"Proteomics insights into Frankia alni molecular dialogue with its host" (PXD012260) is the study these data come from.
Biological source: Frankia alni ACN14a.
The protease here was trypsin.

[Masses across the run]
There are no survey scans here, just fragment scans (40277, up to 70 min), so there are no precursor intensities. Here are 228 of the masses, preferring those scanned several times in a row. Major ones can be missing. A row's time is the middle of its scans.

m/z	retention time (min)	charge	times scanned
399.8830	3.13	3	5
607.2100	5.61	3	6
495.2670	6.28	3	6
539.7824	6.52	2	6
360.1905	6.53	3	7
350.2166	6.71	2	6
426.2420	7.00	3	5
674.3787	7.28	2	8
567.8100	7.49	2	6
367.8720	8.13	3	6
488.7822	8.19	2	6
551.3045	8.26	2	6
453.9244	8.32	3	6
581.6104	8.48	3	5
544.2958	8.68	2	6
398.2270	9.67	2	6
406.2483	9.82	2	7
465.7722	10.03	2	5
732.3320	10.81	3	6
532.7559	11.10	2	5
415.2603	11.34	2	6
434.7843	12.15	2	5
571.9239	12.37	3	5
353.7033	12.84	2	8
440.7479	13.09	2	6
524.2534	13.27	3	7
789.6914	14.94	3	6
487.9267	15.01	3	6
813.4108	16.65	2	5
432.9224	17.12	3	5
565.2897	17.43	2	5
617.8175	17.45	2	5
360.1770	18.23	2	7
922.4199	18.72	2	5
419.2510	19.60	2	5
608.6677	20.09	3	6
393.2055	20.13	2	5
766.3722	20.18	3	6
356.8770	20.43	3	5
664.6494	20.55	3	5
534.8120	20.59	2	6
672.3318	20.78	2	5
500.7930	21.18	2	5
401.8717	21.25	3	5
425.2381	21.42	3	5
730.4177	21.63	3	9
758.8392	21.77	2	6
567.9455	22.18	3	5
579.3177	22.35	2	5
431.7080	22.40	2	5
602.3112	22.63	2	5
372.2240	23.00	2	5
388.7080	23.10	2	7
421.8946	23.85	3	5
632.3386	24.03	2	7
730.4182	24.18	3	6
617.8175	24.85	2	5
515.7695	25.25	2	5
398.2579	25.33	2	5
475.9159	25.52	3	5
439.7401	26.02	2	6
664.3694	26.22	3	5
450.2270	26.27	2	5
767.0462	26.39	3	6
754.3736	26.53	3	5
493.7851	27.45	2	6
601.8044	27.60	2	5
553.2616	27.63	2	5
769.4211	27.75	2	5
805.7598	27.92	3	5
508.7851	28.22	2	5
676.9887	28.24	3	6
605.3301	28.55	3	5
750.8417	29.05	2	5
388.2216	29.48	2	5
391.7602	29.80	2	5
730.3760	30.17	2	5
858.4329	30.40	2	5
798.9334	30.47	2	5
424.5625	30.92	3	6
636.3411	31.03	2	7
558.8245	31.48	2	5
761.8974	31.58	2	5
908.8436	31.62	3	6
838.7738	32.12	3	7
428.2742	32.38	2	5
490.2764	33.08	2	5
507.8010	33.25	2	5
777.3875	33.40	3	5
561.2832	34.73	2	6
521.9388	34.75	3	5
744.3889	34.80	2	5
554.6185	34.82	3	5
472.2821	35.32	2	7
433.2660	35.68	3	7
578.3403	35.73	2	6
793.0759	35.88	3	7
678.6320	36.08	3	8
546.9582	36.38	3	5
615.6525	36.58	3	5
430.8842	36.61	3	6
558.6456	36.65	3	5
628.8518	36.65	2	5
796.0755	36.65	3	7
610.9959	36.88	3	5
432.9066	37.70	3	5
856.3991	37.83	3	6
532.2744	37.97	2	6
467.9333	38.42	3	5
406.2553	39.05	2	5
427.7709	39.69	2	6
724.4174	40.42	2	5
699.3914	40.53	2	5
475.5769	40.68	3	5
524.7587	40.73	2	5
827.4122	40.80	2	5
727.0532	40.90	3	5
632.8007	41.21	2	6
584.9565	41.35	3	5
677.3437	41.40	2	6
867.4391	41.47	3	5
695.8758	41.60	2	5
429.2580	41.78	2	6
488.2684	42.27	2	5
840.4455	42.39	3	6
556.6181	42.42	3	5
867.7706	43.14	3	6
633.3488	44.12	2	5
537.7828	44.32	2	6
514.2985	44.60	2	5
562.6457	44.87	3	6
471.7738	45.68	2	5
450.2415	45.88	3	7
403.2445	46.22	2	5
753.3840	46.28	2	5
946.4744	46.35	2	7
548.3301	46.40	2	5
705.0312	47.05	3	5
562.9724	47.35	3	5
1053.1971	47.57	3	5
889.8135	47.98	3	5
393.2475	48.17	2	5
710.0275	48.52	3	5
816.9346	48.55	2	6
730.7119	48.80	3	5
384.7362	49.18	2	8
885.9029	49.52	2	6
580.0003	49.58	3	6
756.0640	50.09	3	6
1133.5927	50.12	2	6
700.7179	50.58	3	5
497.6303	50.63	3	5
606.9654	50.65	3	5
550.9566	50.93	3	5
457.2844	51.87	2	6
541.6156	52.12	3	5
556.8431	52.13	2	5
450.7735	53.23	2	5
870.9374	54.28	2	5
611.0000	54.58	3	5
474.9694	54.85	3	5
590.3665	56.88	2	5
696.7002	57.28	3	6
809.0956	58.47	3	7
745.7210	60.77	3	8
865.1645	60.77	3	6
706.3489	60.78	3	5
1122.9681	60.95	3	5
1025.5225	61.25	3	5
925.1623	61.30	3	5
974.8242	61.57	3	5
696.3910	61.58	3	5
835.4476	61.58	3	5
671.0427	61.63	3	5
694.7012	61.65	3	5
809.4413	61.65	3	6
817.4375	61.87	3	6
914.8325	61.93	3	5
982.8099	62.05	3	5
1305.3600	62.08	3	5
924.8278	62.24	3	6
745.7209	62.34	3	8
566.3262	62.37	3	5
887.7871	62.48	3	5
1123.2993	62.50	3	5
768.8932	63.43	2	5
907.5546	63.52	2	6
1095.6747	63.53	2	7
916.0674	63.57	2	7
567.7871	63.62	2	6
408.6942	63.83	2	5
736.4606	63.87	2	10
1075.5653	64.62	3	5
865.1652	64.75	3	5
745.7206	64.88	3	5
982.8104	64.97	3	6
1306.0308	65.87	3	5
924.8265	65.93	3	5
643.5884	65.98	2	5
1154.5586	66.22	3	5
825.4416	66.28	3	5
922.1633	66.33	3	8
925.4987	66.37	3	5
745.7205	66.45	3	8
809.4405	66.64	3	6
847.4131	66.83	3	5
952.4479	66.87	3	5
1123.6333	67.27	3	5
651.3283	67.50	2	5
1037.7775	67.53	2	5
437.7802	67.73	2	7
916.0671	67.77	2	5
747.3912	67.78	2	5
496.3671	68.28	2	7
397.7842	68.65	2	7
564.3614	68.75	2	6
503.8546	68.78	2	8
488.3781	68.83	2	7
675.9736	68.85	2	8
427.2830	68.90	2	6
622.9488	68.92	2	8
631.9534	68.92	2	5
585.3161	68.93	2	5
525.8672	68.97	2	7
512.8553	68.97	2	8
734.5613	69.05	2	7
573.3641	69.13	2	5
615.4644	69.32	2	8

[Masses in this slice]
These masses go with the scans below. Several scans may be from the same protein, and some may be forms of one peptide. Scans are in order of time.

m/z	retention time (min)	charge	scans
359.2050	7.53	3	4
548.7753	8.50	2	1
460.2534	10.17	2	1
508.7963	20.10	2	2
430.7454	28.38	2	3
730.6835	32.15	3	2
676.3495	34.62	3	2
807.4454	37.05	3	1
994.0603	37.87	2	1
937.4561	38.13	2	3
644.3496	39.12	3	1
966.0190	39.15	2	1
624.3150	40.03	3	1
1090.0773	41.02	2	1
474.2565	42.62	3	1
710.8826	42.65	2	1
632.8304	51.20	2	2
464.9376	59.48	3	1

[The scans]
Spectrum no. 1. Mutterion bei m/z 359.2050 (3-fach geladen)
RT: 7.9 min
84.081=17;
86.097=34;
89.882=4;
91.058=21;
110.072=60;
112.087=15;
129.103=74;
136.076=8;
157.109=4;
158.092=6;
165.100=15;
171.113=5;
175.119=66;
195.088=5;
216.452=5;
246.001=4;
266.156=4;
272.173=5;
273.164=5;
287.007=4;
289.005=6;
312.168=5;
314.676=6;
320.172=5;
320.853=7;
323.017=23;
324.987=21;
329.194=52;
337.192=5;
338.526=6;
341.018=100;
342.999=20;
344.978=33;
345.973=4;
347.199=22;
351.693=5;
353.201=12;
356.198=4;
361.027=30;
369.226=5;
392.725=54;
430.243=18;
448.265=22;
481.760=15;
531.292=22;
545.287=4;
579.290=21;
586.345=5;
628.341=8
Fragment ions:
m/z 175.119: y1 +R
m/z 329.194: y3 +PG
m/z 165.100: y3++
m/z 430.243: y4 +T
m/z 531.292: y5 +T
m/z 628.341: y6 +P
m/z 314.676: y6++
m/z 320.172: b2 +RY
m/z 448.265: b3 +K
m/z 273.164: b4++ +P
m/z 157.109: y1-H2O
m/z 158.092: y1-NH3
m/z 312.168: y3-NH3
m/z 353.201: precursor-H2O+++
m/z 84.081: immonium K-NH3
m/z 112.087: immonium R-NH3
m/z 136.076: immonium Y
Proposed peptide: RYKPTTPGR
How sure: confident
Not ruled out: n/a
Protein: Large ribosomal subunit protein uL2 (rplB, Q0RRR8)

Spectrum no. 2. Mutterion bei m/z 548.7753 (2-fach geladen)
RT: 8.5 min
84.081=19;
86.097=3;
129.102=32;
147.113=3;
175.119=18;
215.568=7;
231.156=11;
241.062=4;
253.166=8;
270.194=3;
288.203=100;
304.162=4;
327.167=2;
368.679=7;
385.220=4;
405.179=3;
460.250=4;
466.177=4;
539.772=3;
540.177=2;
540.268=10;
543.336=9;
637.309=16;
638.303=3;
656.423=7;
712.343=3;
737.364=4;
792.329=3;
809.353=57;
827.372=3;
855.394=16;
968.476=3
Fragment ions:
m/z 175.119: y1 +R
m/z 288.203: y2 +L
m/z 460.250: y4 +GD
m/z 712.343: y6 +HD
m/z 827.372: y7 +D
m/z 270.194: b2 +LR
m/z 385.220: b3 +D
m/z 637.309: b5 +HD
m/z 809.353: b7 +GD
m/z 405.179: b7++
m/z 253.166: b2-NH3
m/z 792.329: b7-NH3
m/z 539.772: precursor-H2O++
m/z 540.268: precursor-NH3++
m/z 86.097: immonium L/I
Proposed peptide: LRDHDGDLR
How sure: probable
Not ruled out: n/a
Protein: TetR family transcriptional regulator (FRAAL3943, Q0RIS9)

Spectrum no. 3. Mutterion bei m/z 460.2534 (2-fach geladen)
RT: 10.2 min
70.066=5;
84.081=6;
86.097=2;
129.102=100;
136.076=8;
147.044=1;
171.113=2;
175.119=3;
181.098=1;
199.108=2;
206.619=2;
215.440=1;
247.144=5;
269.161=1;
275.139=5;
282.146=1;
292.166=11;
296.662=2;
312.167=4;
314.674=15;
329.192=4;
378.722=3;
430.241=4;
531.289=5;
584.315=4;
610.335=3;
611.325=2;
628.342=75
Against scan 1, the neutral mass is about 156.10 Da lighter. The peaks in common include scan 1's y1, y3, y4, y5, y6 and y6++. Moved by the same mass: scan 1's b3 to 292.166 (b2 here).
Fragment ions:
m/z 175.119: y1 +R
m/z 329.192: y3 +PG
m/z 430.241: y4 +T
m/z 531.289: y5 +T
m/z 628.342: y6 +P
m/z 314.674: y6++
m/z 378.722: y7++ +K
m/z 292.166: b2 +YK
m/z 312.167: y3-NH3
m/z 206.619: y4-H2O++
m/z 610.335: y6-H2O
m/z 275.139: b2-NH3
m/z 171.113: internal PT-CO
m/z 181.098: internal PT-H2O
m/z 199.108: internal PT
m/z 70.066: immonium P
m/z 84.081: immonium K-NH3
m/z 136.076: immonium Y
Proposed peptide: YKPTTPGR
How sure: confident
Not ruled out: n/a
Protein: Large ribosomal subunit protein uL2 (rplB, Q0RRR8)

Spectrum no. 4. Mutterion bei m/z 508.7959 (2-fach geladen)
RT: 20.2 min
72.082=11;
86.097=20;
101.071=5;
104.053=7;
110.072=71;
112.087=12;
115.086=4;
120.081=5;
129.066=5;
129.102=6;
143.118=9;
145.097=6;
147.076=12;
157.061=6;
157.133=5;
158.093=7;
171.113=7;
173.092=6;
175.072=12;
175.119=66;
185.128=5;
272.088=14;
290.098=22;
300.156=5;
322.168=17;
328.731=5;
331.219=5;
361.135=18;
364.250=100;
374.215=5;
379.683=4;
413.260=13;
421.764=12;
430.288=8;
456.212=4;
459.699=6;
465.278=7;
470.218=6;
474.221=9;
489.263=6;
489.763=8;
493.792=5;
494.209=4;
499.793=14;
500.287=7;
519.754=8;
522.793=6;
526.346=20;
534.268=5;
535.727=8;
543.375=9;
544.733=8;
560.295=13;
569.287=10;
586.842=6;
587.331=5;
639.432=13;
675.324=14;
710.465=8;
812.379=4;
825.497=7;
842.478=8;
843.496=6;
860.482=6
Fragment ions:
m/z 175.119: y1 +R
m/z 331.219: y2 +R
m/z 430.288: y3 +V
m/z 543.375: y4 +I
m/z 328.731: y5++ +L
m/z 364.250: y6++ +A
m/z 421.764: y7++ +D
m/z 465.278: y8++ +S
m/z 175.072: b2 +SS
m/z 290.098: b3 +D
m/z 361.135: b4 +A
m/z 474.221: b5 +L
m/z 842.478: b8 +IVR
m/z 158.093: y1-NH3
m/z 413.260: y3-NH3
m/z 526.346: y4-NH3
m/z 639.432: y5-NH3
m/z 710.465: y6-NH3
m/z 825.497: y7-NH3
m/z 157.061: b2-H2O
m/z 272.088: b3-H2O
m/z 456.212: b5-H2O
m/z 569.287: b6-H2O
m/z 147.076: a2
m/z 499.793: precursor-H2O++
m/z 500.287: precursor-NH3++
m/z 157.133: internal AL-CO
m/z 185.128: internal AL
m/z 300.156: internal DAL
m/z 72.082: immonium V
m/z 86.097: immonium L/I
m/z 112.087: immonium R-NH3
Proposed peptide: SSDALIVRR
How sure: confident
Not ruled out: n/a
Protein: Large ribosomal subunit protein uL2 (rplB, Q0RRR8)

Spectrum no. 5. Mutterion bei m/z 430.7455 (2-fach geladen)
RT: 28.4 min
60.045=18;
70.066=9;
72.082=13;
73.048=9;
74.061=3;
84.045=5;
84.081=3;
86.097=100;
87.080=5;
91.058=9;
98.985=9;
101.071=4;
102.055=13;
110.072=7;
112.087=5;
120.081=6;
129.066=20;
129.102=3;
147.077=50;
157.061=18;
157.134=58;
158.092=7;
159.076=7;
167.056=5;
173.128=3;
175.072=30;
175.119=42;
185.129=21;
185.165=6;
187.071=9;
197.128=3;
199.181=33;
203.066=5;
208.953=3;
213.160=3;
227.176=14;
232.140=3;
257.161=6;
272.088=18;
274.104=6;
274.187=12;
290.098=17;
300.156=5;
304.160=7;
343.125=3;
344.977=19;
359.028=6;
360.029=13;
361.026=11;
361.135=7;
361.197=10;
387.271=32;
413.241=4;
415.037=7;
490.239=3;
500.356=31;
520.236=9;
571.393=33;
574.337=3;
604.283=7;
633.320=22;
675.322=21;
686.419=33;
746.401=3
Against scan 4, this peptide measures about 156.10 Da lighter. Shared peaks include that scan's b2, b3, b4 and y1. Shifted by that mass: that scan's y3 to 274.187 (y2 here), y4 to 387.271 (y3 here).
Fragment ions:
m/z 175.119: y1 +R
m/z 274.187: y2 +V
m/z 387.271: y3 +I
m/z 500.356: y4 +L
m/z 571.393: y5 +A
m/z 686.419: y6 +D
m/z 175.072: b2 +SS
m/z 290.098: b3 +D
m/z 361.135: b4 +A
m/z 158.092: y1-NH3
m/z 257.161: y2-NH3
m/z 157.061: b2-H2O
m/z 272.088: b3-H2O
m/z 343.125: b4-H2O
m/z 60.045: a1
m/z 147.077: a2
m/z 157.134: internal AL-CO
m/z 159.076: internal DA-CO
m/z 185.129: internal AL
m/z 185.165: internal IV-CO
m/z 187.071: internal DA
m/z 199.181: internal LI-CO
m/z 203.066: internal SD
m/z 213.160: internal IV
m/z 227.176: internal LI
m/z 274.104: internal SDA
m/z 300.156: internal DAL
m/z 413.241: internal DALI
m/z 72.082: immonium V
m/z 86.097: immonium L/I
m/z 112.087: immonium R-NH3
Proposed peptide: SSDALIVR
How sure: confident
Not ruled out: n/a
Protein: Large ribosomal subunit protein uL2 (rplB, Q0RRR8)

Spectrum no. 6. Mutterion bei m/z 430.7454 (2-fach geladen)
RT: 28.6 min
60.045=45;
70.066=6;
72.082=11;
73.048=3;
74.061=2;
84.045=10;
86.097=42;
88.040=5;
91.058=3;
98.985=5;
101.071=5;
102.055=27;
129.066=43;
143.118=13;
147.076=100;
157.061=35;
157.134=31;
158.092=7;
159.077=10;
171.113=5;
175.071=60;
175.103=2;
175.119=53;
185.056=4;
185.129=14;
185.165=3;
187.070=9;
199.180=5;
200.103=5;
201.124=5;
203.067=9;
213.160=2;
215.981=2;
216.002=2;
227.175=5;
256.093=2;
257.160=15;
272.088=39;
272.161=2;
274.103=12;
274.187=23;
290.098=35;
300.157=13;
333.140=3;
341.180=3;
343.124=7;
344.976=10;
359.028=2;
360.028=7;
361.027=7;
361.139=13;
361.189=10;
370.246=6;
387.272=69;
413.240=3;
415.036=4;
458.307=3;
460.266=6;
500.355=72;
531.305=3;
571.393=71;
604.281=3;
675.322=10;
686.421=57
Same precursor as scan 5 and at about the same time. Recurring here: that scan's b3, b4, y1, y2, y3, y4, y5 and y6.
Fragment ions:
m/z 175.119: y1 +R
m/z 274.187: y2 +V
m/z 387.272: y3 +I
m/z 500.355: y4 +L
m/z 571.393: y5 +A
m/z 686.421: y6 +D
m/z 175.071: b2 +SS
m/z 290.098: b3 +D
m/z 361.139: b4 +A
m/z 158.092: y1-NH3
m/z 257.160: y2-NH3
m/z 370.246: y3-NH3
m/z 157.061: b2-H2O
m/z 272.088: b3-H2O
m/z 343.124: b4-H2O
m/z 60.045: a1
m/z 147.076: a2
m/z 333.140: a4
m/z 157.134: internal AL-CO
m/z 159.077: internal DA-CO
m/z 185.056: internal SD-H2O
m/z 185.129: internal AL
m/z 185.165: internal IV-CO
m/z 187.070: internal DA
m/z 199.180: internal LI-CO
m/z 203.067: internal SD
m/z 213.160: internal IV
m/z 227.175: internal LI
m/z 256.093: internal SDA-H2O
m/z 274.103: internal SDA
m/z 300.157: internal DAL
m/z 413.240: internal DALI
m/z 72.082: immonium V
m/z 86.097: immonium L/I
m/z 88.040: immonium D
Proposed peptide: SSDALIVR
How sure: confident
Not ruled out: n/a
Protein: Large ribosomal subunit protein uL2 (rplB, Q0RRR8)

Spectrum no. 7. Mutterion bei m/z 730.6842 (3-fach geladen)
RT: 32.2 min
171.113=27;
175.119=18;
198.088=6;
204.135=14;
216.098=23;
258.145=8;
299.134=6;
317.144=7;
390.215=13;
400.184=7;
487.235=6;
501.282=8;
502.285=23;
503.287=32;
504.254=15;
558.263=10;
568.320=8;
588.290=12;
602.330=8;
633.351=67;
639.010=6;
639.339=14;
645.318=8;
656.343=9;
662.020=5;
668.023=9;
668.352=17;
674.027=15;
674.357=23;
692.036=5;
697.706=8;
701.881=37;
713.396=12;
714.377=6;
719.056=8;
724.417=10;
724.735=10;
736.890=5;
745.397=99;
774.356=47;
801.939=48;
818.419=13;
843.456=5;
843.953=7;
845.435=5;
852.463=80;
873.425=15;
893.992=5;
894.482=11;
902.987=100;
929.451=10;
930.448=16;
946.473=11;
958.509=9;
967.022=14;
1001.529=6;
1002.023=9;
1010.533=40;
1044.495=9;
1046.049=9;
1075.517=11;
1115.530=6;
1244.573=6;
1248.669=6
Fragment ions:
m/z 204.135: y2 +GK
m/z 390.215: y3 +W
m/z 504.254: y4 +N
m/z 818.419: y7 +SNI
m/z 946.473: y8 +Q
m/z 1075.517: y9 +E
m/z 317.144: b2 +C[+57.0215]R
m/z 588.290: b5 +ATV
m/z 645.318: b6 +G
m/z 774.356: b7 +E
m/z 873.425: b8 +V
m/z 930.448: b9 +G
m/z 1044.495: b10 +N
m/z 1115.530: b11 +A
m/z 558.263: b11++
m/z 1244.573: b12 +E
m/z 487.235: y4-NH3
m/z 929.451: y8-NH3
m/z 299.134: b2-H2O
m/z 845.435: a8
m/z 258.145: internal TVG
m/z 400.184: internal EVGN
Proposed peptide: C[+57.0215]RATVGEVGNAEQSNINWGK
How sure: confident
Not ruled out: n/a
Protein: Large ribosomal subunit protein uL2 (rplB, Q0RRR8)

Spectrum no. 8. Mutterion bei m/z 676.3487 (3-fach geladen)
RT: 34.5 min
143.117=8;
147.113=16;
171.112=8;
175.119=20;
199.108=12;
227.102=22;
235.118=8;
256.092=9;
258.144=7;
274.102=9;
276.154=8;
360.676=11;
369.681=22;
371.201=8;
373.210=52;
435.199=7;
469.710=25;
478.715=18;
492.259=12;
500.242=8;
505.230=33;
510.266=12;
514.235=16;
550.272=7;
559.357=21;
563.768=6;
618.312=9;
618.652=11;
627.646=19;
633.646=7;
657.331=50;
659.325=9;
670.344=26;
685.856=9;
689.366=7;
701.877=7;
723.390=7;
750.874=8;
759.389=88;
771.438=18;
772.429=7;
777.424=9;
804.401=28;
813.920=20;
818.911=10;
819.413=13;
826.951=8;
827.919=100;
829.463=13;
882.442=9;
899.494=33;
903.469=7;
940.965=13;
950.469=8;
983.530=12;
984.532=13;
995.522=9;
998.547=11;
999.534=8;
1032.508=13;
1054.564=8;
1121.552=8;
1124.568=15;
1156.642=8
Fragment ions:
m/z 147.113: y1 +K
m/z 276.154: y2 +E
m/z 373.210: y3 +P
m/z 510.266: y4 +H
m/z 882.442: y7 +TRD
m/z 995.522: y8 +I
m/z 1124.568: y9 +E
m/z 685.856: y11++ +FV
m/z 657.331: b7
m/z 804.401: b8 +F
m/z 903.469: b9 +V
m/z 1032.508: b10 +E
m/z 701.877: b13++ +ITR
m/z 759.389: b14++ +D
m/z 827.919: b15++ +H
m/z 940.965: b17++ +PE
m/z 258.144: y2-H2O
m/z 492.259: y4-H2O
m/z 750.874: b14-NH3++
m/z 818.911: b15-H2O++
m/z 819.413: b15-NH3++
m/z 670.344: precursor-H2O+++
m/z 143.117: internal VA-CO
m/z 171.112: internal VA
m/z 199.108: internal PE-CO
m/z 227.102: internal PE
m/z 235.118: internal HP
Proposed peptide: RGASVADFVEITRDHPEK
How sure: confident
Not ruled out: n/a
Protein: Large ribosomal subunit protein uL2 (rplB, Q0RRR8)

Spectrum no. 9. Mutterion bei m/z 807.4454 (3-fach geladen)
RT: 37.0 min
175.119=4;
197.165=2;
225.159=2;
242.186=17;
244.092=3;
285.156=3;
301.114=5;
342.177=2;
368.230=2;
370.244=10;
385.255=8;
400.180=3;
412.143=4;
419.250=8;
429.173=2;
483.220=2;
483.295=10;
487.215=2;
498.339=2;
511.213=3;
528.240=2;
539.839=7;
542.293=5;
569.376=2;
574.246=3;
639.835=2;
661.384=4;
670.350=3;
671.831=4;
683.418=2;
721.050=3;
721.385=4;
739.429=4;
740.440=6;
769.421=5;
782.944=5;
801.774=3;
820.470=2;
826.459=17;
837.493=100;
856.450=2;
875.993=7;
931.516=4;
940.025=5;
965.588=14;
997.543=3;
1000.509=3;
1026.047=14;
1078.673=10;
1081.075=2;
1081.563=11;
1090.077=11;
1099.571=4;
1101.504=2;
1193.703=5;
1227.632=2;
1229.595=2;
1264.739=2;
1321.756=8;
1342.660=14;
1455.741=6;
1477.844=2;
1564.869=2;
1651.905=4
Fragment ions:
m/z 175.119: y1 +R
m/z 385.255: y3 +PL
m/z 498.339: y4 +L
m/z 569.376: y5 +A
m/z 683.418: y6 +N
m/z 740.440: y7 +G
m/z 837.493: y8 +P
m/z 419.250: y8++
m/z 965.588: y9 +K
m/z 483.295: y9++
m/z 1078.673: y10 +I
m/z 539.839: y10++
m/z 1193.703: y11 +D
m/z 1264.739: y12 +A
m/z 1321.756: y13 +G
m/z 661.384: y13++
m/z 1477.844: y15 +GV
m/z 739.429: y15++
m/z 1564.869: y16 +S
m/z 782.944: y16++
m/z 1651.905: y17 +S
m/z 826.459: y17++
m/z 875.993: y18++ +V
m/z 940.025: y19++ +Q
m/z 997.543: y20++ +D
m/z 1026.047: y21++ +G
m/z 1090.077: y22++ +Q
m/z 242.186: b2 +LK
m/z 370.244: b3 +Q
m/z 542.293: b5 +GD
m/z 670.350: b6 +Q
m/z 769.421: b7 +V
m/z 856.450: b8 +S
m/z 1000.509: b10 +SG
m/z 1099.571: b11 +V
m/z 1227.632: b13 +GA
m/z 1342.660: b14 +D
m/z 671.831: b14++
m/z 1455.741: b15 +I
m/z 368.230: y3-NH3
m/z 820.470: y8-NH3
m/z 931.516: y19-NH3++
m/z 1081.075: y22-H2O++
m/z 225.159: b2-NH3
m/z 1081.563: b11-H2O
m/z 801.774: precursor-NH3+++
m/z 244.092: internal DQ
m/z 285.156: internal GVGA
m/z 301.114: internal QGD
m/z 400.180: internal GDQV
m/z 429.173: internal QGDQ
Proposed peptide: LKQGDQVSSGVGADIKPGNALPLR
How sure: confident
Not ruled out: n/a
Protein: Large ribosomal subunit protein uL2 (rplB, Q0RRR8)

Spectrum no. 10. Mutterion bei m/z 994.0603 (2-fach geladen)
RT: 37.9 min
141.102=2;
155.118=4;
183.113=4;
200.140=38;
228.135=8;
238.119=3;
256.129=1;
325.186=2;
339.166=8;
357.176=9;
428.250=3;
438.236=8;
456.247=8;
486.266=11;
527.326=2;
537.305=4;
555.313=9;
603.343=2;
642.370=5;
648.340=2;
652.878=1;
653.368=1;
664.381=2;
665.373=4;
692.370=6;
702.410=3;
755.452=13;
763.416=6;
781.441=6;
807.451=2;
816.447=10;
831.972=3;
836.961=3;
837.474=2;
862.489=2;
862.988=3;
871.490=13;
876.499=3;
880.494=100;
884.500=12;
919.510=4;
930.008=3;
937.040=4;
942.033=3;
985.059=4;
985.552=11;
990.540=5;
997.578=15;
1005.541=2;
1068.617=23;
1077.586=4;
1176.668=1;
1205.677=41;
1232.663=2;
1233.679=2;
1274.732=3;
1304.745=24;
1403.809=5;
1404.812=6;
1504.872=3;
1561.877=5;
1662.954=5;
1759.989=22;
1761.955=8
Fragment ions:
m/z 486.266: y6
m/z 642.370: y7 +R
m/z 755.452: y8 +L
m/z 884.500: y9 +E
m/z 997.578: y10 +I
m/z 1068.617: y11 +A
m/z 1205.677: y12 +H
m/z 603.343: y12++
m/z 1304.745: y13 +V
m/z 652.878: y13++
m/z 1403.809: y14 +V
m/z 702.410: y14++
m/z 1504.872: y15 +T
m/z 1561.877: y16 +G
m/z 781.441: y16++
m/z 831.972: y17++ +T
m/z 1759.989: y18 +P
m/z 880.494: y18++
m/z 937.040: y19++ +I
m/z 228.135: b2 +NI
m/z 325.186: b3 +P
m/z 919.510: b9
m/z 990.540: b10 +A
m/z 1232.663: b12 +IE
m/z 871.490: y18-H2O++
m/z 664.381: b13-H2O++
m/z 200.140: a2
m/z 985.059: precursor-H2O++
m/z 985.552: precursor-NH3++
m/z 238.119: internal PTG-H2O
m/z 256.129: internal PTG
m/z 357.176: internal PTGT
m/z 456.247: internal PTGTV
m/z 555.313: internal PTGTVV
m/z 1404.812: y14 isotope
Proposed peptide: NIPTGTVVHAIELRPGGGAK
How sure: confident
Not ruled out: n/a
Protein: Large ribosomal subunit protein uL2 (rplB, Q0RRR8)

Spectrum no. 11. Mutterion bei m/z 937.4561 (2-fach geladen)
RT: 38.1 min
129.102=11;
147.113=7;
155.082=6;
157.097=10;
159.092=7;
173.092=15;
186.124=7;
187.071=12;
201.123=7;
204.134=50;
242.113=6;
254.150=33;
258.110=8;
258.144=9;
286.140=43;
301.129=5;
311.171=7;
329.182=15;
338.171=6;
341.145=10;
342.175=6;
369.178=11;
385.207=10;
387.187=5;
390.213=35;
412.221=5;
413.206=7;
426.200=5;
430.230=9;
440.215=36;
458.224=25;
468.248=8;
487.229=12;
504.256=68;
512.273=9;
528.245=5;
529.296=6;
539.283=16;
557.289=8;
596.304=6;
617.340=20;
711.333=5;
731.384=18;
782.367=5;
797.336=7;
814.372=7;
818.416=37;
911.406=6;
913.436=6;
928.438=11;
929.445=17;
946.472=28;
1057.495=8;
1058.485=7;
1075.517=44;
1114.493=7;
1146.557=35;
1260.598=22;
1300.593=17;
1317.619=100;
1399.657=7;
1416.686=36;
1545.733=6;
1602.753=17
Against scan 7, the neutral mass is about 316.13 Da lighter. Recurring here: that scan's y2, y3, y4, y7, y8 and y9. Shifted by that mass: that scan's b6 to 329.182 (b4 here), b7 to 458.224 (b5 here), b8 to 557.289 (b6 here), b12 to 928.438 (b10 here).
Fragment ions:
m/z 147.113: y1 +K
m/z 204.134: y2 +G
m/z 390.213: y3 +W
m/z 504.256: y4 +N
m/z 617.340: y5 +I
m/z 731.384: y6 +N
m/z 818.416: y7 +S
m/z 946.472: y8 +Q
m/z 1075.517: y9 +E
m/z 1146.557: y10 +A
m/z 1260.598: y11 +N
m/z 1317.619: y12 +G
m/z 1416.686: y13 +V
m/z 1545.733: y14 +E
m/z 1602.753: y15 +G
m/z 173.092: b2 +AT
m/z 329.182: b4 +VG
m/z 458.224: b5 +E
m/z 557.289: b6 +V
m/z 928.438: b10
m/z 129.102: y1-H2O
m/z 186.124: y2-H2O
m/z 487.229: y4-NH3
m/z 929.445: y8-NH3
m/z 1058.485: y9-NH3
m/z 1300.593: y12-NH3
m/z 1399.657: y13-NH3
m/z 155.082: b2-H2O
m/z 254.150: b3-H2O
m/z 311.171: b4-H2O
m/z 440.215: b5-H2O
m/z 539.283: b6-H2O
m/z 596.304: b7-H2O
m/z 711.333: b8-NH3
m/z 782.367: b9-NH3
m/z 911.406: b10-NH3
m/z 430.230: a5
m/z 529.296: a6
m/z 157.097: internal VG
m/z 187.071: internal GE
m/z 201.123: internal TV
m/z 258.110: internal EQ
m/z 258.144: internal TVG
m/z 286.140: internal VGE
m/z 301.129: internal NW
m/z 342.175: internal NIN
m/z 385.207: internal VGEV
m/z 387.187: internal TVGE
m/z 159.092: immonium W
Proposed peptide: ATVGEVGNAEQSNINWGK
How sure: confident
Not ruled out: n/a
Protein: Large ribosomal subunit protein uL2 (rplB, Q0RRR8)

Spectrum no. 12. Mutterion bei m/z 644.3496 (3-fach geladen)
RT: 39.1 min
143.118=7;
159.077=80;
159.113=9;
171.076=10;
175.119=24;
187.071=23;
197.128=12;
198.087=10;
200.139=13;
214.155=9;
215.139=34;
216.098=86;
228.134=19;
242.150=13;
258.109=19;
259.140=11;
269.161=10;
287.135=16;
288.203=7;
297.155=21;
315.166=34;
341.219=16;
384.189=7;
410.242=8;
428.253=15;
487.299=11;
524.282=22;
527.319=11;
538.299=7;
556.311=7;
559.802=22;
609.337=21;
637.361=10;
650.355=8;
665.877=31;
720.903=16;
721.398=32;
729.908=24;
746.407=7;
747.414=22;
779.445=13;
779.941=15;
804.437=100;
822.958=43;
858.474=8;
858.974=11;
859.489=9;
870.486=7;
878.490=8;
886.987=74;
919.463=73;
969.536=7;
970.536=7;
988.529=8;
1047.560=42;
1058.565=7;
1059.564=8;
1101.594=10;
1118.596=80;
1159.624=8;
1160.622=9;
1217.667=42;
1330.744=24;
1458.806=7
Fragment ions:
m/z 175.119: y1 +R
m/z 288.203: y2 +L
m/z 487.299: y4 +AQ
m/z 747.414: y6 +PY
m/z 804.437: y7 +G
m/z 919.463: y8 +D
m/z 1047.560: y9 +K
m/z 524.282: y9++
m/z 1118.596: y10 +A
m/z 559.802: y10++
m/z 1217.667: y11 +V
m/z 609.337: y11++
m/z 1330.744: y12 +L
m/z 665.877: y12++
m/z 1458.806: y13 +Q
m/z 729.908: y13++
m/z 779.445: y14++ +V
m/z 822.958: y15++ +S
m/z 858.474: y16++ +A
m/z 886.987: y17++ +G
m/z 159.077: b2 +SA
m/z 216.098: b3 +G
m/z 287.135: b4 +A
m/z 720.903: y13-H2O++
m/z 721.398: y13-NH3++
m/z 198.087: b3-H2O
m/z 259.140: a4
m/z 200.139: internal AK
m/z 214.155: internal QL-CO
m/z 228.134: internal VQ
m/z 242.150: internal QL
m/z 297.155: internal SVQ-H2O
m/z 315.166: internal SVQ
m/z 341.219: internal VQL
m/z 779.941: y14++ isotope
m/z 858.974: y16++ isotope
Proposed peptide: SAGASVQLVAKDGPYAQLR
How sure: confident
Not ruled out: n/a
Protein: Large ribosomal subunit protein uL2 (rplB, Q0RRR8)
Likely interfering peptide: GKLEIELTVER/2 at m/z 643.87, with b4 428.253, y6 746.407, y7 859.489, y8 988.529

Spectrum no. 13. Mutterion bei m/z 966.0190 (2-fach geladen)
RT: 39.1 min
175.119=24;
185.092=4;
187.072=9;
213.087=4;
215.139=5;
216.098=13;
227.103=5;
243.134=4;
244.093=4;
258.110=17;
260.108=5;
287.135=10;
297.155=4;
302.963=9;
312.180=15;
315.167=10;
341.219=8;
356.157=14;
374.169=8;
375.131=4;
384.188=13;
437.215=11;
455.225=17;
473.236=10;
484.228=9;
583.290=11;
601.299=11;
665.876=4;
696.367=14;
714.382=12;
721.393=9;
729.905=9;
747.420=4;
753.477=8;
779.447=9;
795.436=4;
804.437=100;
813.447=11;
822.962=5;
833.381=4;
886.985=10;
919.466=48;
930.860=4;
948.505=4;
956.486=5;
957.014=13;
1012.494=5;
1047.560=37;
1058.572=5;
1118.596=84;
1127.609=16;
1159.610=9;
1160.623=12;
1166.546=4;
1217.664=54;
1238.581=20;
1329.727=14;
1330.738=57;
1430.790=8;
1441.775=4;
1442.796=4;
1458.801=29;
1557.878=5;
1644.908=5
The same neutral mass as scan 12, at another charge and at about the same time. Recurring here: scan 12's y11, y12, y12++, y13, y13++, y14++, y15++ and y17++.
Fragment ions:
m/z 175.119: y1 +R
m/z 747.420: y6
m/z 804.437: y7 +G
m/z 919.466: y8 +D
m/z 1047.560: y9 +K
m/z 1118.596: y10 +A
m/z 1217.664: y11 +V
m/z 1330.738: y12 +L
m/z 665.876: y12++
m/z 1458.801: y13 +Q
m/z 729.905: y13++
m/z 1557.878: y14 +V
m/z 779.447: y14++
m/z 1644.908: y15 +S
m/z 822.962: y15++
m/z 886.985: y17++ +GA
m/z 216.098: b3 +SAG
m/z 287.135: b4 +A
m/z 374.169: b5 +S
m/z 473.236: b6 +V
m/z 601.299: b7 +Q
m/z 714.382: b8 +L
m/z 813.447: b9 +V
m/z 1127.609: b12 +AKD
m/z 1441.775: y13-NH3
m/z 721.393: y13-NH3++
m/z 356.157: b5-H2O
m/z 455.225: b6-H2O
m/z 583.290: b7-H2O
m/z 696.367: b8-H2O
m/z 795.436: b9-H2O
m/z 957.014: precursor-H2O++
m/z 297.155: internal SVQ-H2O
m/z 315.167: internal SVQ
m/z 341.219: internal VQL
Proposed peptide: SAGASVQLVAKDGPYAQLR
How sure: confident
Not ruled out: n/a
Protein: Large ribosomal subunit protein uL2 (rplB, Q0RRR8)

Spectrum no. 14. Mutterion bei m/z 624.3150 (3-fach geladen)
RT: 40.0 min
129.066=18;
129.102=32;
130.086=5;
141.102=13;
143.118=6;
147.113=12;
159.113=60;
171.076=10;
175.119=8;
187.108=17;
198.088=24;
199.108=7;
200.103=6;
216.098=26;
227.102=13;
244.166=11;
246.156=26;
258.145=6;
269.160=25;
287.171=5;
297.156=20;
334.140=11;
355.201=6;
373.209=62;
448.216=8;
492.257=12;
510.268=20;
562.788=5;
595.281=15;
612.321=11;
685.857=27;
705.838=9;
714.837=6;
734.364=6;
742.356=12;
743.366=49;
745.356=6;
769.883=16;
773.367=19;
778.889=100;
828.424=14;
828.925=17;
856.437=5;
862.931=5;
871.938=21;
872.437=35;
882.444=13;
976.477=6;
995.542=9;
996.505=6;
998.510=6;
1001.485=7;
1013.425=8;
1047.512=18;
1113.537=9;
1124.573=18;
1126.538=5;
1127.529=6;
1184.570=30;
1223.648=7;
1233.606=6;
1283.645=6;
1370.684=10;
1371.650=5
Compared with scan 8, this peptide measures about 156.10 Da lighter. Shared peaks include that scan's y1, y3, y4, y7, y9 and y11++.
Fragment ions:
m/z 147.113: y1 +K
m/z 373.209: y3 +PE
m/z 187.108: y3++
m/z 510.268: y4 +H
m/z 882.444: y7 +TRD
m/z 1124.573: y9 +EI
m/z 562.788: y9++
m/z 1223.648: y10 +V
m/z 612.321: y10++
m/z 685.857: y11++ +F
m/z 743.366: y12++ +D
m/z 778.889: y13++ +A
m/z 828.424: y14++ +V
m/z 871.938: y15++ +S
m/z 129.066: b2 +GA
m/z 216.098: b3 +S
m/z 129.102: y1-H2O
m/z 130.086: y1-NH3
m/z 258.145: y2-H2O
m/z 355.201: y3-H2O
m/z 492.257: y4-H2O
m/z 734.364: y12-H2O++
m/z 769.883: y13-H2O++
m/z 198.088: b3-H2O
m/z 297.156: b4-H2O
m/z 199.108: internal PE-CO
m/z 227.102: internal PE
m/z 334.140: internal ADF
m/z 828.925: y14++ isotope
m/z 872.437: y15++ isotope
Proposed peptide: GASVADFVEITRDHPEK
How sure: confident
Not ruled out: n/a
Protein: Large ribosomal subunit protein uL2 (rplB, Q0RRR8)

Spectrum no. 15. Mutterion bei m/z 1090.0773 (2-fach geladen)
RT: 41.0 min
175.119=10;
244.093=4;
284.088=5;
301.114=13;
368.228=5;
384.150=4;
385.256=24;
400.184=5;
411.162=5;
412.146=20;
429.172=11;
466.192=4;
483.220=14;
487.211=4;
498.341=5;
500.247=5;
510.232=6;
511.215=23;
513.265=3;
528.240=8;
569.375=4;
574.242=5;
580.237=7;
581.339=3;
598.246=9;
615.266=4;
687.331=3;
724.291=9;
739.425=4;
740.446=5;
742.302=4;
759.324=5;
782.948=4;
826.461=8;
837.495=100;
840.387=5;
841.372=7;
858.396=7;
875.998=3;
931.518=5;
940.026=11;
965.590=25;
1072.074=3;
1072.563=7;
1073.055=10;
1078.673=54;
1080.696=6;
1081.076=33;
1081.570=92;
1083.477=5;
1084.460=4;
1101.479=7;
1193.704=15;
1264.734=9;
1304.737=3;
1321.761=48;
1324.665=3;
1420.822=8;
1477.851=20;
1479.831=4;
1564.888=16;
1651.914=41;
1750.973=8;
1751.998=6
Against scan 9, this peptide measures about 241.17 Da lighter. Shared peaks include that scan's y15, y15++, y16, y16++, y17, y17++, y18++ and y19++. Shifted by that mass: scan 9's b5 to 301.114 (b3 here), b6 to 429.172 (b4 here), b7 to 528.240 (b5 here), b10 to 759.324 (b8 here), b11 to 858.396 (b9 here).
Fragment ions:
m/z 175.119: y1 +R
m/z 385.256: y3 +PL
m/z 498.341: y4 +L
m/z 569.375: y5 +A
m/z 740.446: y7 +GN
m/z 837.495: y8 +P
m/z 965.590: y9 +K
m/z 1078.673: y10 +I
m/z 1193.704: y11 +D
m/z 1264.734: y12 +A
m/z 1321.761: y13 +G
m/z 1420.822: y14 +V
m/z 1477.851: y15 +G
m/z 739.425: y15++
m/z 1564.888: y16 +S
m/z 782.948: y16++
m/z 1651.914: y17 +S
m/z 826.461: y17++
m/z 1750.973: y18 +V
m/z 875.998: y18++
m/z 940.026: y19++ +Q
m/z 301.114: b3 +QGD
m/z 429.172: b4 +Q
m/z 528.240: b5 +V
m/z 759.324: b8 +SSG
m/z 858.396: b9 +V
m/z 1101.479: b12 +GAD
m/z 368.228: y3-NH3
m/z 1304.737: y13-NH3
m/z 931.518: y19-NH3++
m/z 284.088: b3-NH3
m/z 411.162: b4-H2O
m/z 412.146: b4-NH3
m/z 510.232: b5-H2O
m/z 511.215: b5-NH3
m/z 598.246: b6-NH3
m/z 742.302: b8-NH3
m/z 840.387: b9-H2O
m/z 841.372: b9-NH3
m/z 1083.477: b12-H2O
m/z 1084.460: b12-NH3
m/z 1324.665: b14-H2O
m/z 500.247: a5
m/z 1081.076: precursor-H2O++
m/z 1081.570: precursor-NH3++
m/z 244.093: internal DQ
m/z 400.184: internal GDQV
Proposed peptide: QGDQVSSGVGADIKPGNALPLR
How sure: confident
Not ruled out: n/a
Protein: Large ribosomal subunit protein uL2 (rplB, Q0RRR8)

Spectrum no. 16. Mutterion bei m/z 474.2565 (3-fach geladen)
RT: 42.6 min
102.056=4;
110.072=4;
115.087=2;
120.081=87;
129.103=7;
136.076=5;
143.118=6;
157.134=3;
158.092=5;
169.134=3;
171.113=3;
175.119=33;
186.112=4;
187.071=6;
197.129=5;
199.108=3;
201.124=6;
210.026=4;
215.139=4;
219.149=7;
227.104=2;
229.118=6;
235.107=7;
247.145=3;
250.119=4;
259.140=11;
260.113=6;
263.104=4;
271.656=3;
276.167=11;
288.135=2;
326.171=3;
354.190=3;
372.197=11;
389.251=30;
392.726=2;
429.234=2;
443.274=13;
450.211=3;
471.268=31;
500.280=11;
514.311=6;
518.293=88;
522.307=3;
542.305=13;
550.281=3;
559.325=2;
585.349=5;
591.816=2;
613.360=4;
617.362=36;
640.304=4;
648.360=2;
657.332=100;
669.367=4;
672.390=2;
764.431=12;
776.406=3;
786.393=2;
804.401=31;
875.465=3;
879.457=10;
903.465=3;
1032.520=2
Against scan 8, the neutral mass is about 606.28 Da lighter. The peaks in common include scan 8's b7, b8, b9 and b10. Moved by the same mass: that scan's y7 to 276.167 (y2 here), y8 to 389.251 (y3 here), y9 to 518.293 (y4 here).
Fragment ions:
m/z 175.119: y1 +R
m/z 276.167: y2 +T
m/z 389.251: y3 +I
m/z 518.293: y4 +E
m/z 617.362: y5 +V
m/z 764.431: y6 +F
m/z 879.457: y7 +D
m/z 372.197: b4
m/z 471.268: b5 +V
m/z 542.305: b6 +A
m/z 271.656: b6++
m/z 657.332: b7 +D
m/z 804.401: b8 +F
m/z 903.465: b9 +V
m/z 1032.520: b10 +E
m/z 158.092: y1-NH3
m/z 259.140: y2-NH3
m/z 500.280: y4-H2O
m/z 354.190: b4-H2O
m/z 640.304: b7-NH3
m/z 786.393: b8-H2O
m/z 443.274: a5
m/z 514.311: a6
m/z 776.406: a8
m/z 143.118: internal VA-CO
m/z 171.113: internal VA
m/z 187.071: internal AD
m/z 197.129: internal IT-H2O
m/z 201.124: internal VE-CO
m/z 215.139: internal IT
m/z 219.149: internal FV-CO
m/z 229.118: internal VE
m/z 235.107: internal DF-CO
m/z 247.145: internal FV
m/z 263.104: internal DF
m/z 102.056: immonium E
m/z 120.081: immonium F
Proposed peptide: RGASVADFVEITR
How sure: confident
Not ruled out: n/a
Protein: Large ribosomal subunit protein uL2 (rplB, Q0RRR8)

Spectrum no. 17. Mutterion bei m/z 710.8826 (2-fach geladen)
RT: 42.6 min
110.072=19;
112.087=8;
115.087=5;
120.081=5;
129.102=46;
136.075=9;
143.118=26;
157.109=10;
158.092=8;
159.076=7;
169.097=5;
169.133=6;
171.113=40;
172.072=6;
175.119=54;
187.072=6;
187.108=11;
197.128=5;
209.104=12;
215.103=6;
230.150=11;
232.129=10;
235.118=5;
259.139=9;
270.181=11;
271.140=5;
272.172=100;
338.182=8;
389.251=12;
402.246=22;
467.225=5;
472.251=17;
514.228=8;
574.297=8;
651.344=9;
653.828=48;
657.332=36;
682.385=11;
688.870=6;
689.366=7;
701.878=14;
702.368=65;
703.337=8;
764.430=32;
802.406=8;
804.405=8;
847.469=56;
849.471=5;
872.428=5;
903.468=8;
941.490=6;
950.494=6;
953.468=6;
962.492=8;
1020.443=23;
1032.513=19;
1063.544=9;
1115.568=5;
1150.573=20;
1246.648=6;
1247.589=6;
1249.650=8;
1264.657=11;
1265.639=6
The same neutral mass as scan 16, in a different charge state and at about the same time. Shared peaks include scan 16's b7, b8, b9, b10, y1, y3 and y6.
Fragment ions:
m/z 175.119: y1 +R
m/z 389.251: y3 +IT
m/z 764.430: y6 +FVE
m/z 950.494: y8 +AD
m/z 1264.657: y12
m/z 657.332: b7
m/z 804.405: b8 +F
m/z 903.468: b9 +V
m/z 1032.513: b10 +E
m/z 1246.648: b12 +IT
m/z 157.109: y1-H2O
m/z 158.092: y1-NH3
m/z 259.139: y2-NH3
m/z 701.878: precursor-H2O++
m/z 702.368: precursor-NH3++
m/z 112.087: immonium R-NH3
m/z 120.081: immonium F
Proposed peptide: RGASVADFVEITR
How sure: confident
Not ruled out: n/a
Protein: Large ribosomal subunit protein uL2 (rplB, Q0RRR8)

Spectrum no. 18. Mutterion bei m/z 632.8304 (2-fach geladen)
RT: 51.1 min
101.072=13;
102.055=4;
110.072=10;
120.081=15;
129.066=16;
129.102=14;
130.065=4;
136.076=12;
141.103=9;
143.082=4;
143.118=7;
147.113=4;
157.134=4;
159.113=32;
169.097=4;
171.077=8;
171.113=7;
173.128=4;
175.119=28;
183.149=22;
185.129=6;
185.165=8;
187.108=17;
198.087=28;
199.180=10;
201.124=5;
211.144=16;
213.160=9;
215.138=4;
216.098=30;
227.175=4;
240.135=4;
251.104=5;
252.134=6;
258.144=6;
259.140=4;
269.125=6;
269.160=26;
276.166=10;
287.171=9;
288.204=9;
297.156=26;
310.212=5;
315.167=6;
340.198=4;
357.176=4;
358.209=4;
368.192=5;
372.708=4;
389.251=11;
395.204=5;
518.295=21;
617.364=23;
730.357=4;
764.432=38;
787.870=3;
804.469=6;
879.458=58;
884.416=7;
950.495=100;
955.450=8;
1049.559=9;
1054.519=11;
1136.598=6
Compared with scan 16, this peptide measures about 156.10 Da lighter. The peaks in common include that scan's y1, y2, y3, y4, y5, y6 and y7. Shifted by that mass: that scan's b4 to 216.098 (b3 here), b5 to 315.167 (b4 here).
Fragment ions:
m/z 175.119: y1 +R
m/z 276.166: y2 +T
m/z 389.251: y3 +I
m/z 518.295: y4 +E
m/z 617.364: y5 +V
m/z 764.432: y6 +F
m/z 879.458: y7 +D
m/z 950.495: y8 +A
m/z 1049.559: y9 +V
m/z 1136.598: y10 +S
m/z 129.066: b2 +GA
m/z 216.098: b3 +S
m/z 315.167: b4 +V
m/z 259.140: y2-NH3
m/z 198.087: b3-H2O
m/z 297.156: b4-H2O
m/z 368.192: b5-H2O
m/z 101.072: a2
m/z 287.171: a4
m/z 143.118: internal VA-CO
m/z 159.113: internal SV-CO
m/z 169.097: internal SV-H2O
m/z 171.113: internal VA
m/z 187.108: internal SV
m/z 215.138: internal IT
m/z 240.135: internal ASV-H2O
m/z 258.144: internal ASV
m/z 102.055: immonium E
m/z 120.081: immonium F
Proposed peptide: GASVADFVEITR
How sure: confident
Not ruled out: n/a
Protein: Large ribosomal subunit protein uL2 (rplB, Q0RRR8)

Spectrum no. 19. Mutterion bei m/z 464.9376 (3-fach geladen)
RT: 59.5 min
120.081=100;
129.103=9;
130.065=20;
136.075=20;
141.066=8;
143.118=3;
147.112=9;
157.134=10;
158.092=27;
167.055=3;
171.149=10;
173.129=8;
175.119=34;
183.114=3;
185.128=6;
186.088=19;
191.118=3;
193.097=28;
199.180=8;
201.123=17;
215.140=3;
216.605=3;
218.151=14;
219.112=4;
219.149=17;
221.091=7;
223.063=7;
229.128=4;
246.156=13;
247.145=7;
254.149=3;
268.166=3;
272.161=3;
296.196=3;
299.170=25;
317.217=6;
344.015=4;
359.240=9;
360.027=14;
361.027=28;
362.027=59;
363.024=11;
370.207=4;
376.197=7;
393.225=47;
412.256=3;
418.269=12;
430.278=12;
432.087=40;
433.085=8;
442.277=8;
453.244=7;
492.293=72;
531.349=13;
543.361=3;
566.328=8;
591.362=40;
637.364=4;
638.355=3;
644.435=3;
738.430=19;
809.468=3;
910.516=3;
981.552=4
Fragment ions:
m/z 175.119: y1 +R
m/z 246.156: y2 +A
m/z 393.225: y3 +F
m/z 492.293: y4 +V
m/z 591.362: y5 +V
m/z 738.430: y6 +F
m/z 809.468: y7 +A
m/z 910.516: y8 +T
m/z 981.552: y9 +A
m/z 186.088: b2 +NA
m/z 299.170: b3 +I
m/z 412.256: b4 +L
m/z 229.128: y2-NH3
m/z 376.197: y3-NH3
m/z 566.328: b6-H2O
m/z 637.364: b7-H2O
m/z 638.355: b7-NH3
m/z 158.092: a2
m/z 157.134: internal AI-CO
m/z 185.128: internal AI
m/z 191.118: internal AF-CO
m/z 219.112: internal AF
m/z 219.149: internal FV-CO
m/z 247.145: internal FV
m/z 120.081: immonium F
Proposed peptide: NAILATAFVVFAR
How sure: confident
Not ruled out: n/a
Protein: TetR family transcriptional regulator (FRAAL3943, Q0RIS9)

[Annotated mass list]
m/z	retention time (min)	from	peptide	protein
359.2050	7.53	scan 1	RYKPTTPGR	rplB
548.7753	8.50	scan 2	LRDHDGDLR	TetR family transcriptional regulator (Q0RIS9)
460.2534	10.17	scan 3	YKPTTPGR	rplB
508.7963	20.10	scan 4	SSDALIVRR	rplB
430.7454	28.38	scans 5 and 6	SSDALIVR	rplB
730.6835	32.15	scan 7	C[+57.0215]RATVGEVGNAEQSNINWGK	rplB
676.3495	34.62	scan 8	RGASVADFVEITRDHPEK	rplB
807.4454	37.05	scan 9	LKQGDQVSSGVGADIKPGNALPLR	rplB
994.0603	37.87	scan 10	NIPTGTVVHAIELRPGGGAK	rplB
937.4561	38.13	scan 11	ATVGEVGNAEQSNINWGK	rplB
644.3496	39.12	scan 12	SAGASVQLVAKDGPYAQLR	rplB
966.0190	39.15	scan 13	SAGASVQLVAKDGPYAQLR	rplB
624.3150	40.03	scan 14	GASVADFVEITRDHPEK	rplB
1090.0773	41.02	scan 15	QGDQVSSGVGADIKPGNALPLR	rplB
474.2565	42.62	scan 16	RGASVADFVEITR	rplB
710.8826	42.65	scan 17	RGASVADFVEITR	rplB
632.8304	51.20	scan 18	GASVADFVEITR	rplB
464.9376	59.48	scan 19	NAILATAFVVFAR	TetR family transcriptional regulator (Q0RIS9)

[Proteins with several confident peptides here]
- Scans 1, 3, 4, 5, 6, 7, 8, 9, 10, 11, 12, 13, 14, 15, 16, 17 and 18: 14 peptides of Large ribosomal subunit protein uL2 (rplB, Q0RRR8). These scans cover residues 5-31, 110-153, 157-175, 188-207 and 262-270 of its 277 residues.
- Scans 2 and 19: 2 peptides of TetR family transcriptional regulator (FRAAL3943, Q0RIS9). These scans cover residues 38-50 and 105-113 of its 246 residues.